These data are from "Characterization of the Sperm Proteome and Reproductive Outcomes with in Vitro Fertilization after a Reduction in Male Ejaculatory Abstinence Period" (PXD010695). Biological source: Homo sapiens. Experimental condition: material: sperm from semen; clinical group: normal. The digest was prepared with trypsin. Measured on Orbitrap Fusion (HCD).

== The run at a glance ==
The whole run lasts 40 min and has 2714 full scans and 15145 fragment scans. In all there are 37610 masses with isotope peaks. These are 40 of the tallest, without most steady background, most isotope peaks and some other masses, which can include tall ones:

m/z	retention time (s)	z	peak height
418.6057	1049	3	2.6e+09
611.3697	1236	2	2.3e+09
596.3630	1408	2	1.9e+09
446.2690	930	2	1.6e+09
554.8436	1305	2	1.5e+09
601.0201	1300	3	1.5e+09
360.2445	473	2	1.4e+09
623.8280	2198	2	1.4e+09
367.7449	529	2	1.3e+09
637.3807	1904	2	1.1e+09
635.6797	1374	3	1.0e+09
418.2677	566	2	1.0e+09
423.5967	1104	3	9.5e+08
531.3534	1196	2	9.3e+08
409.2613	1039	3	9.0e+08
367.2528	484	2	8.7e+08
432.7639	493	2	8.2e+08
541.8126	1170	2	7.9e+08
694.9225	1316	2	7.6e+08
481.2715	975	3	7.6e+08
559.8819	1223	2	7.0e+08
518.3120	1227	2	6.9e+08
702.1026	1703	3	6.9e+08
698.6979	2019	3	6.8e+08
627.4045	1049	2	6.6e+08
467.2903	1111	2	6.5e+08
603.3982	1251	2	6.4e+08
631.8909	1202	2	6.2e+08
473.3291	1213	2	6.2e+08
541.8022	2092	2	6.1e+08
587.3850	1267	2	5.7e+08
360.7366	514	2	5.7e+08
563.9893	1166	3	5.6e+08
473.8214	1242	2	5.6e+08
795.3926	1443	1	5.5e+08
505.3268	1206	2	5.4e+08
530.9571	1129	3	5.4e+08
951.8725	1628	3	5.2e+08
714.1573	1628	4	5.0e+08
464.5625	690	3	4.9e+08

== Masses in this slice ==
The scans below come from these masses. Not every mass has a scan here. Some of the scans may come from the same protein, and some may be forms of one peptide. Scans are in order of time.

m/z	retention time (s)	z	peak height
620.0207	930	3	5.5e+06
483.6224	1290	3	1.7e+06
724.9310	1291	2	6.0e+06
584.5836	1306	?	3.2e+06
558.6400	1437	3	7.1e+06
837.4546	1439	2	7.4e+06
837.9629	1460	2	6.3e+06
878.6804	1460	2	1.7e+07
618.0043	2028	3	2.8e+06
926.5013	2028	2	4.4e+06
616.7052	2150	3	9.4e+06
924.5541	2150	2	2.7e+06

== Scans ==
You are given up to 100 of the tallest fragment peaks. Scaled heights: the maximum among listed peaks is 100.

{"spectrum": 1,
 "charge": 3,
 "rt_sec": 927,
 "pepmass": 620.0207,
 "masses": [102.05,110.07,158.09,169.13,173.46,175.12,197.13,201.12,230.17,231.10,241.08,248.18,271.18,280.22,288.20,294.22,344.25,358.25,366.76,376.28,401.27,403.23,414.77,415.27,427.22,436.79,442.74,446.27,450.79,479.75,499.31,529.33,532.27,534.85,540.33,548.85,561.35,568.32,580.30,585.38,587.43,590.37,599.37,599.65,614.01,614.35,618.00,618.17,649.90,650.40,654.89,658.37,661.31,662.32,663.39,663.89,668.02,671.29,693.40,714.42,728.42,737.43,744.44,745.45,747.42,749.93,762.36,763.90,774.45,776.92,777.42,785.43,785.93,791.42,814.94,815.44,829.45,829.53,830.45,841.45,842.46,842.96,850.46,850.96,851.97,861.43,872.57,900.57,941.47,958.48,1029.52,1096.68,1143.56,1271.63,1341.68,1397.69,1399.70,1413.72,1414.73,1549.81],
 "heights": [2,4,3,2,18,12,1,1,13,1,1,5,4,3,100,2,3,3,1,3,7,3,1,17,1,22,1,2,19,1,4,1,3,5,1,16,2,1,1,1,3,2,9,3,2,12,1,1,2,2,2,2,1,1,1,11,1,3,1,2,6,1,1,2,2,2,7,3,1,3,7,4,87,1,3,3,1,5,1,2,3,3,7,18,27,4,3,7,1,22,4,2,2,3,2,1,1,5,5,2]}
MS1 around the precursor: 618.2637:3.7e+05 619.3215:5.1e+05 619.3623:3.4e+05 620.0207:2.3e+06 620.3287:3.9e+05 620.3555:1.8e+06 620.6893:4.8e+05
Match: [TMT6plex]-K[TMT6plex]QNAPVTEEDLR
Match confidence: confident, 99%
From: Dynein axonemal heavy chain 12 (DNAH12, Q6ZR08)
Labelled peaks: 102.05: E immonium | 158.09: y1-17 | 169.13: PV-28 internal | 175.12: y1 | 197.13: PV internal | 201.12: VT internal | 230.17: tag ion | 231.10: TE internal | 271.18: y2-17 | 288.20: y2 | 294.22: b1^2+ | 358.25: b2^2+ | 403.23: y3 | 415.27: b3^2+ | 427.22: PVTE internal | 450.79: b4^2+ | 479.75: y8^2+ | 499.31: b5^2+ | 532.27: y4 | 540.33: b6-17^2+ | 548.85: b6^2+ | 587.43: b1 | 590.37: b7-18^2+ | 599.37: b7^2+ | 614.01: prec-18^3+ | 614.35: prec-17^3+ | 654.89: b8-18^2+ | 661.31: y5 | 663.89: b8^2+ | 671.29: PVTEED internal | 728.42: b9^2+ | 762.36: y6 | 776.92: b10-18^2+ | 777.42: b10-17^2+ | 785.93: b10^2+ | 829.53: b3 | 861.43: y7 | 872.57: a4 | 900.57: b4 | 941.47: y8-17 | 958.48: y8 | 1029.52: y9 | 1096.68: b6 | 1143.56: y10 | 1271.63: y11

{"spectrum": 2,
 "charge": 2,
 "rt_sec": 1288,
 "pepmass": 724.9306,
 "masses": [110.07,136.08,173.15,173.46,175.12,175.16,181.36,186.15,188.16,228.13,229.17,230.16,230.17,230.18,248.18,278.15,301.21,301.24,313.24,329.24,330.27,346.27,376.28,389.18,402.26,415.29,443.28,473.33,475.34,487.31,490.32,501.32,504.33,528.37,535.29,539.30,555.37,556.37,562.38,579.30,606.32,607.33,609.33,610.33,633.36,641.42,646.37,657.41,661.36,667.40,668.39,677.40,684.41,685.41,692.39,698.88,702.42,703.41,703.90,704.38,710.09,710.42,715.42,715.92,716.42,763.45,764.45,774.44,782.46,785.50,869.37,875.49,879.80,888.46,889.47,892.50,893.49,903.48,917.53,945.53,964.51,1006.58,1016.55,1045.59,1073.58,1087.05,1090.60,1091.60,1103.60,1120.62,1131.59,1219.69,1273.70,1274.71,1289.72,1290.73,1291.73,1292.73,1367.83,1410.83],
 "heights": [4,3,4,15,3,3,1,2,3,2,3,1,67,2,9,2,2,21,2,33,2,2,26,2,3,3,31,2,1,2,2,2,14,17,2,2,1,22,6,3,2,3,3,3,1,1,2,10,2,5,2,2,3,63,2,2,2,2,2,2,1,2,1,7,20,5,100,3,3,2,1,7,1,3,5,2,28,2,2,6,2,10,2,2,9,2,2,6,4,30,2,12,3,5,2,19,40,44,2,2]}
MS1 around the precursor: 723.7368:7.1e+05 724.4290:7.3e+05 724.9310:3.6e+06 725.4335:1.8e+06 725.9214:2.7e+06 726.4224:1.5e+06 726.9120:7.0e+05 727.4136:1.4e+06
Match: [TMT6plex]-VNIEPYQK[TMT6plex]
Match confidence: confident, 99%
From: Dynein axonemal heavy chain 12 (DNAH12, Q6ZR08)
Labelled peaks: 136.08: Y immonium | 228.13: NI internal | 230.17: tag ion | 301.24: a1 | 329.24: b1 | 376.28: y1 | 389.18: PYQ internal | 415.29: a2 | 443.28: b2 | 487.31: y2-17 | 504.33: y2 | 528.37: a3 | 556.37: b3 | 657.41: a4 | 667.40: y3 | 685.41: b4 | 715.92: prec-18^2+ | 716.42: prec-17^2+ | 764.45: y4 | 782.46: b5 | 875.49: y5-18 | 893.49: y5 | 917.53: a6 | 945.53: b6 | 1006.58: y6 | 1045.59: a7 | 1073.58: b7 | 1103.60: y7-17 | 1120.62: y7

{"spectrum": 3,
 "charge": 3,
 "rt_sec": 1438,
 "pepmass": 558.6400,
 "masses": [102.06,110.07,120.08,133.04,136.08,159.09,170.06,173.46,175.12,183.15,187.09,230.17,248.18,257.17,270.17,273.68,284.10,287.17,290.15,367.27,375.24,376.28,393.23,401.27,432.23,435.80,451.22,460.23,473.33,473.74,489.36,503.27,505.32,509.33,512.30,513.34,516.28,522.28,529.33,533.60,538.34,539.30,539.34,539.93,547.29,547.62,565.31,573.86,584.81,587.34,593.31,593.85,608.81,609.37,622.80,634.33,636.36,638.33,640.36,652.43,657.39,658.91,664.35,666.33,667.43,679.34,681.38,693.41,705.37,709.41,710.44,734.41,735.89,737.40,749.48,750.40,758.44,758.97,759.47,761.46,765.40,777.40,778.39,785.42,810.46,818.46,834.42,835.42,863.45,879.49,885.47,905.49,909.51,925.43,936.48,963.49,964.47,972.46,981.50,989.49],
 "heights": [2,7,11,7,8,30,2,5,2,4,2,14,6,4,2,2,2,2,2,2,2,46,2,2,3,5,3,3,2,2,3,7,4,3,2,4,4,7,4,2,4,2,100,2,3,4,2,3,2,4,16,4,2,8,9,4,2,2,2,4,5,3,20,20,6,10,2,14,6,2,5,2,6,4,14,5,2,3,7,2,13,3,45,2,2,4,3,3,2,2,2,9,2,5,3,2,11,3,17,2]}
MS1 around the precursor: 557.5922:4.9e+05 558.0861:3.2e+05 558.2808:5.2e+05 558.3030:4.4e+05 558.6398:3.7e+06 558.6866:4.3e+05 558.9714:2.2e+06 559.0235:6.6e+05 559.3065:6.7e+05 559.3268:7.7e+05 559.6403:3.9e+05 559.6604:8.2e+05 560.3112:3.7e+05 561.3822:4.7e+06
Match: [TMT6plex]-SDAYVC[Carbamidomethyl]PLYK[TMT6plex]
Match confidence: confident, 99%
From: Dynein axonemal heavy chain 12 (DNAH12, Q6ZR08)
Labelled peaks: 133.04: C(cam) immonium | 136.08: Y immonium | 230.17: tag ion | 270.17: y2^2+ | 375.24: y4^2+ | 376.28: y1 | 432.23: b2 | 503.27: b3 | 539.34: y2 | 638.33: a4 | 666.33: b4 | 737.40: a5 | 749.48: y4 | 765.40: b5 | 909.51: y5 | 925.43: b6

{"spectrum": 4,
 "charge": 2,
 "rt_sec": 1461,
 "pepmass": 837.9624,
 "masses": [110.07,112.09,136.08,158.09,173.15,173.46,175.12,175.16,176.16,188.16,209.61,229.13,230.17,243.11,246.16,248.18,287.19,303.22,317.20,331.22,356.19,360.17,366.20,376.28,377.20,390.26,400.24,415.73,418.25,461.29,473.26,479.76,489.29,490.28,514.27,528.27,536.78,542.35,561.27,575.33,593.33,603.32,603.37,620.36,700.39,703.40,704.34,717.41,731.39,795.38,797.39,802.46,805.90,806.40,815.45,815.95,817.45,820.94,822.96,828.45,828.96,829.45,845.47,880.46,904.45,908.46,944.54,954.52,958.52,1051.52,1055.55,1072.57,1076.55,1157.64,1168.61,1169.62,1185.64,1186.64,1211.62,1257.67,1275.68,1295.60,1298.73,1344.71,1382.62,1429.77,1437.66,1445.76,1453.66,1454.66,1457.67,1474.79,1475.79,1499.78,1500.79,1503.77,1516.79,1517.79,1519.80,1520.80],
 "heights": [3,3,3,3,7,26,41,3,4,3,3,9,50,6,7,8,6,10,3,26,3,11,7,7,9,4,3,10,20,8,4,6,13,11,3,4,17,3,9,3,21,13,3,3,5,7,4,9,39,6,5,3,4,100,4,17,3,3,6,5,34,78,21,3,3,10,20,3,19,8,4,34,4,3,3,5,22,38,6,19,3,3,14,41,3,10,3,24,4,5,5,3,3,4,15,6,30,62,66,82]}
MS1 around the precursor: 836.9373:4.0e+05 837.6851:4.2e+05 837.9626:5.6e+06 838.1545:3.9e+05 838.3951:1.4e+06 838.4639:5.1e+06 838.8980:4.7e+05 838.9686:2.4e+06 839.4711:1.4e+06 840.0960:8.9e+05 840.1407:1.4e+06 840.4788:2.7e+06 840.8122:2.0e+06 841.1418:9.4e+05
Match: [TMT6plex]-TSANQVQNIIMAR
Match confidence: confident, 99%
From: Dynein axonemal heavy chain 12 (DNAH12, Q6ZR08)
Labelled peaks: 112.09: R-17 immonium | 158.09: y1-17 | 175.12: y1 | 229.13: y2-17 | 230.17: tag ion | 243.11: NQ internal | 246.16: y2 | 303.22: a1 | 331.22: b1 | 356.19: QVQ internal | 360.17: y3-17 | 377.20: y3 | 390.26: a2 | 400.24: b2-18 | 418.25: b2 | 461.29: a3 | 473.26: y4-17 | 489.29: b3 | 490.28: y4 | 700.39: y6-17 | 703.40: a5 | 717.41: y6 | 731.39: b5 | 828.45: y7-17 | 828.96: prec-18^2+ | 829.45: prec-17^2+ | 845.47: y7 | 944.54: y8 | 958.52: b7 | 1072.57: b8 | 1157.64: a9 | 1168.61: b9-17 | 1169.62: y10-17 | 1185.64: b9 | 1186.64: y10 | 1257.67: y11 | 1298.73: b10 | 1344.71: y12 | 1429.77: b11
Another precursor seems to contribute: [TMT6plex]-SEDFSLPAYM[Oxidation]DR (2+, m/z 838.40): 561.27: b3 | 795.38: b5 | 908.46: b6 | 1076.55: b8

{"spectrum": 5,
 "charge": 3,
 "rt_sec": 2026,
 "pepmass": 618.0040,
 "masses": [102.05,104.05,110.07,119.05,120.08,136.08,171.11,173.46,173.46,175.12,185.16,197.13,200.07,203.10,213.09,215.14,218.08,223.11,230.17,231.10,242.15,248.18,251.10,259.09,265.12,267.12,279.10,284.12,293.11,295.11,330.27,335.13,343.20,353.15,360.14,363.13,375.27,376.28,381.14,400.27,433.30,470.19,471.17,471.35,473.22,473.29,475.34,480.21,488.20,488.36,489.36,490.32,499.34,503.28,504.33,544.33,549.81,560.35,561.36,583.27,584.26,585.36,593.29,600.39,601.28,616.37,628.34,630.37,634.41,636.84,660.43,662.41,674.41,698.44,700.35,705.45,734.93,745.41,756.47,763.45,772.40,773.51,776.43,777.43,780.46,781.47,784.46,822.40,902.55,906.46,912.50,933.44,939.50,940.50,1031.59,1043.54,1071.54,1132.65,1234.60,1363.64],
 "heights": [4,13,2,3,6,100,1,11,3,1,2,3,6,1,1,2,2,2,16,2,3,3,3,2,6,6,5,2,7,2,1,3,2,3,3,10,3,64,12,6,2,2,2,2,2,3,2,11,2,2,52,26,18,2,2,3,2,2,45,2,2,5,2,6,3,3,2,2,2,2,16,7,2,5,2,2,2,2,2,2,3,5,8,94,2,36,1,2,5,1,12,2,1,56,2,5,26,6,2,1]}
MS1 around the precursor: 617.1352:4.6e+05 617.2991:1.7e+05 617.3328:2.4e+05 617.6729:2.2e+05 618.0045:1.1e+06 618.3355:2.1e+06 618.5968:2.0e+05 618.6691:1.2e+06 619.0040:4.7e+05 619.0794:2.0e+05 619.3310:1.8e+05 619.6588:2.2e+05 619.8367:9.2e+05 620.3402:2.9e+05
Match: [TMT6plex]-GLVYDYMYELK[TMT6plex]
Match confidence: confident, 99%
From: Dynein axonemal heavy chain 12 (DNAH12, Q6ZR08)
Labelled peaks: 102.05: E immonium | 104.05: M immonium | 136.08: Y immonium | 230.17: tag ion | 251.10: YD-28 internal | 265.12: YE-28 internal | 267.12: YM-28 internal | 279.10: YD internal | 293.11: YE internal | 295.11: YM internal | 376.28: y1 | 400.27: b2 | 471.35: a3 | 489.36: y2 | 499.34: b3 | 600.39: y3-18 | 662.41: b4 | 763.45: y4-18 | 777.43: b5 | 781.47: y4 | 912.50: y5 | 940.50: b6 | 1043.54: a7 | 1071.54: b7 | 1234.60: b8 | 1363.64: b9

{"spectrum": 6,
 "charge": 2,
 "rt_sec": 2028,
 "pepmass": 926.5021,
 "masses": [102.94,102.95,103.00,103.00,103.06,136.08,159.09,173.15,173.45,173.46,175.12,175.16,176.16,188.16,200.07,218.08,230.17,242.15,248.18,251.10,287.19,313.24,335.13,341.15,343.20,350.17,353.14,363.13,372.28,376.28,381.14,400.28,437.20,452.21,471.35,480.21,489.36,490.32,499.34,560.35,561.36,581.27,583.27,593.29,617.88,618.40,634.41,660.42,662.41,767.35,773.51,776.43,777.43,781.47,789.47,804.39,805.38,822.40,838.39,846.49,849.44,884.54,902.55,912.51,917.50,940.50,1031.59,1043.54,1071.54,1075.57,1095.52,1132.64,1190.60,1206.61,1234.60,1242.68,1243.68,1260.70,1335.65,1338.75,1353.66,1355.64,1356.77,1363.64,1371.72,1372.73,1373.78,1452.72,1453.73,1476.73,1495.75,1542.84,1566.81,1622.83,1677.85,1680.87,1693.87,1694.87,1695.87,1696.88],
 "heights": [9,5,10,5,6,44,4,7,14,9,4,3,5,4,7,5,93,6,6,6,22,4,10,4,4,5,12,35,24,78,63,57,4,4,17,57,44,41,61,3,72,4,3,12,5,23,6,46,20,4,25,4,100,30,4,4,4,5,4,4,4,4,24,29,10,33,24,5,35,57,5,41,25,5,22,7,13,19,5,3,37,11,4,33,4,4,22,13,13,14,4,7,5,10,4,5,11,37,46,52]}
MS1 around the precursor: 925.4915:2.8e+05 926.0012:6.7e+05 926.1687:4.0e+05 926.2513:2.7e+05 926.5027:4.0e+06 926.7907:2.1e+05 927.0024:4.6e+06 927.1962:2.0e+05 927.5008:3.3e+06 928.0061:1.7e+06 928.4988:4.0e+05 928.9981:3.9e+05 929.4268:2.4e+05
The same neutral mass as scan 5, in a different charge state and at about the same time. The peaks in common include scan 5's b6, b7, b8, b9, y1, y2, y4 and y5.
Match: [TMT6plex]-GLVYDYMYELK[TMT6plex]
Match confidence: confident, 99%
From: Dynein axonemal heavy chain 12 (DNAH12, Q6ZR08)
Labelled peaks: 136.08: Y immonium | 230.17: tag ion | 287.19: b1 | 372.28: a2 | 376.28: y1 | 400.28: b2 | 471.35: a3 | 489.36: y2 | 499.34: b3 | 618.40: y3 | 634.41: a4 | 662.41: b4 | 777.43: b5 | 781.47: y4 | 912.51: y5 | 917.50: prec-18^2+ | 940.50: b6 | 1043.54: a7 | 1071.54: b7 | 1075.57: y6 | 1190.60: y7 | 1206.61: a8 | 1234.60: b8 | 1335.65: y8-18 | 1353.66: y8 | 1363.64: b9 | 1452.72: y9 | 1453.73: y9 iso1 | 1476.73: b10

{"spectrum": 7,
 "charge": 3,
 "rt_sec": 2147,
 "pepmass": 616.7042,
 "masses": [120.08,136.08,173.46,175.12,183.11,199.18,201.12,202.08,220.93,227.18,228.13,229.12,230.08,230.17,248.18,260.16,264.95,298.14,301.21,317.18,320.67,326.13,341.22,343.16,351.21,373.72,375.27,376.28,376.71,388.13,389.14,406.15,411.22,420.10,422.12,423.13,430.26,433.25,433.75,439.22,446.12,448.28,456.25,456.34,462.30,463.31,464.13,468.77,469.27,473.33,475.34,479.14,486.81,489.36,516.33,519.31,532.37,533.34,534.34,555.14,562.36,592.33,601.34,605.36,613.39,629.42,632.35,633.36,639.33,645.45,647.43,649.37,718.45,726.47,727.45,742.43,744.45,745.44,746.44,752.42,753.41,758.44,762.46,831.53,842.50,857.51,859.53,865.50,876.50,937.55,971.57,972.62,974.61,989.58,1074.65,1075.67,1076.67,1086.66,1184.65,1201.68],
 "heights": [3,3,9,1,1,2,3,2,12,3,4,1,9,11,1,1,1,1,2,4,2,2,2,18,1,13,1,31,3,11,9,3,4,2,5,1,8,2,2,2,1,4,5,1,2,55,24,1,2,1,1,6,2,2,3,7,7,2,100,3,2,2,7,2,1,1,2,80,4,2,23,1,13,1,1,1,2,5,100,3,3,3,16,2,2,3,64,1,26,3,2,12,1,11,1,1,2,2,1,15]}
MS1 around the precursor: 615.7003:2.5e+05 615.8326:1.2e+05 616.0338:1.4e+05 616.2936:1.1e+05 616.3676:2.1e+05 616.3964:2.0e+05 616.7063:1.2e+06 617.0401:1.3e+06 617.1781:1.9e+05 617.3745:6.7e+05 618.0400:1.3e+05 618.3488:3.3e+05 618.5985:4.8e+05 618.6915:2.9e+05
Match: [TMT6plex]-AFANILLNDIASK[TMT6plex]
Match confidence: confident, 99%
From: Dynein axonemal heavy chain 12 (DNAH12, Q6ZR08)
Labelled peaks: 120.08: F immonium | 199.18: IL-28 internal | 201.12: DI-28 internal | 202.08: ND-28 internal | 227.18: IL internal | 228.13: NI internal | 229.12: DI internal | 230.08: ND internal | 230.17: tag ion | 301.21: b1 | 341.22: NIL internal | 343.16: LND internal | 376.28: y1 | 430.26: b2-18 | 448.28: b2 | 456.25: LLND internal | 463.31: y2 | 516.33: y3-18 | 519.31: b3 | 534.34: y3 | 605.36: a4 | 629.42: y4-18 | 633.36: b4 | 647.43: y4 | 718.45: a5 | 744.45: y5-18 | 746.44: b5 | 762.46: y5 | 831.53: a6 | 842.50: b6-17 | 859.53: b6 | 876.50: y6 | 971.57: y7-18 | 972.62: b7 | 989.58: y7 | 1086.66: b8 | 1184.65: b9-17 | 1201.68: b9

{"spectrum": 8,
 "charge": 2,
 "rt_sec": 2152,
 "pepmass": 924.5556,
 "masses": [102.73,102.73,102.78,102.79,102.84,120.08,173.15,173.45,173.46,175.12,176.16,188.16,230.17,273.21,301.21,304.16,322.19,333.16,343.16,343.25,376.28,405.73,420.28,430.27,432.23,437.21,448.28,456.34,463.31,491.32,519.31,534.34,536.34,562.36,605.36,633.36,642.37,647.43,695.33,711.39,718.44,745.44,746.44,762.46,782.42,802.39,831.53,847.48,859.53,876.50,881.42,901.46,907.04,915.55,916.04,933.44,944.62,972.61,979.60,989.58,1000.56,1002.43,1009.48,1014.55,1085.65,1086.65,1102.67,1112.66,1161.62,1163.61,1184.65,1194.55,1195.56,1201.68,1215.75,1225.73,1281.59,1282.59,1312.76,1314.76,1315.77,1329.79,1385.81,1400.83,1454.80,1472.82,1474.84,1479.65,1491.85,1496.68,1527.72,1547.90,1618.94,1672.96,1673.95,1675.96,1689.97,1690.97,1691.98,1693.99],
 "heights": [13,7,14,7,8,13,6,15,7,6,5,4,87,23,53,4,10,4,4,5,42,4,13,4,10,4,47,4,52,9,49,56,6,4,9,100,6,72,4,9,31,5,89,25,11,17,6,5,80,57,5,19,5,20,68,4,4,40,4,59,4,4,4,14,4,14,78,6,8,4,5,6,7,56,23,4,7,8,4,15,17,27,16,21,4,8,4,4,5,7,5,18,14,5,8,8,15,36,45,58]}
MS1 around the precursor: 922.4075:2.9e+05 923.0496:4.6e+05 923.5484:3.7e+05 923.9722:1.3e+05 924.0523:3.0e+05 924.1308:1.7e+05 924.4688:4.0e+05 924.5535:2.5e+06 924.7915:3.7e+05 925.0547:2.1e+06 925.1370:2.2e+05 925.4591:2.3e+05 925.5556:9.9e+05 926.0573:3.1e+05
The same neutral mass as scan 7, in a different charge state and at about the same time. Shared peaks include that scan's b9, y1, y2, y3, y4, y5, y6 and y7.
Match: [TMT6plex]-AFANILLNDIASK[TMT6plex]
Match confidence: confident, 99%
From: Dynein axonemal heavy chain 12 (DNAH12, Q6ZR08)
Labelled peaks: 120.08: F immonium | 230.17: tag ion | 273.21: a1 | 301.21: b1 | 333.16: FAN internal | 343.16: LND internal | 376.28: y1 | 420.28: a2 | 430.27: b2-18 | 448.28: b2 | 463.31: y2 | 491.32: a3 | 519.31: b3 | 534.34: y3 | 605.36: a4 | 633.36: b4 | 647.43: y4 | 718.44: a5 | 746.44: b5 | 762.46: y5 | 831.53: a6 | 859.53: b6 | 876.50: y6 | 915.55: prec-18^2+ | 916.04: prec-17^2+ | 944.62: a7 | 972.61: b7 | 989.58: y7 | 1085.65: y8-17 | 1086.65: b8 | 1102.67: y8 | 1184.65: b9-17 | 1201.68: b9 | 1215.75: y9 | 1312.76: y10-17 | 1314.76: b10 | 1315.77: b10 iso1 | 1329.79: y10 | 1385.81: b11 | 1400.83: y11 | 1472.82: b12 | 1547.90: y12
Another precursor seems to contribute: [TMT6plex]-SDPLC[Carbamidomethyl]VLFLNTSGQQWYEVER (3+, m/z 924.13): 175.12: y1 | 304.16: y2 | 432.23: b2 | 642.37: b4 | 695.33: y5 | 802.39: b5 | 881.42: y6 | 901.46: b6 | 1009.48: y7 | 1014.55: b7 | 1161.62: b8 | 1194.55: y9 | 1281.59: y10 | 1496.68: y12

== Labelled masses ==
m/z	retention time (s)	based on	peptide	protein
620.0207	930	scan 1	[TMT6plex]-K[TMT6plex]QNAPVTEEDLR	DNAH12
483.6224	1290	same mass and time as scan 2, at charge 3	[TMT6plex]-VNIEPYQK[TMT6plex]	DNAH12
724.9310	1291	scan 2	[TMT6plex]-VNIEPYQK[TMT6plex]	DNAH12
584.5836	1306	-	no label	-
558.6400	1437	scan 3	[TMT6plex]-SDAYVC[Carbamidomethyl]PLYK[TMT6plex]	DNAH12
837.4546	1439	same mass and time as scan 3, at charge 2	[TMT6plex]-SDAYVC[Carbamidomethyl]PLYK[TMT6plex]	DNAH12
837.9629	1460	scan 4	[TMT6plex]-TSANQVQNIIMAR	DNAH12
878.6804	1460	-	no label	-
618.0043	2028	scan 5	[TMT6plex]-GLVYDYMYELK[TMT6plex]	DNAH12
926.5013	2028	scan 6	[TMT6plex]-GLVYDYMYELK[TMT6plex]	DNAH12
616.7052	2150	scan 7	[TMT6plex]-AFANILLNDIASK[TMT6plex]	DNAH12
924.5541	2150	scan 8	[TMT6plex]-AFANILLNDIASK[TMT6plex]	DNAH12

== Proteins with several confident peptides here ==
- Scans 1, 2, 3, 4, 5, 6, 7 and 8: 6 peptides of Dynein axonemal heavy chain 12 (DNAH12, Q6ZR08). These scans cover residues 486-498, 681-688, 1827-1837, 1926-1938, 2169-2180 and 3038-3047 of its 3092 residues.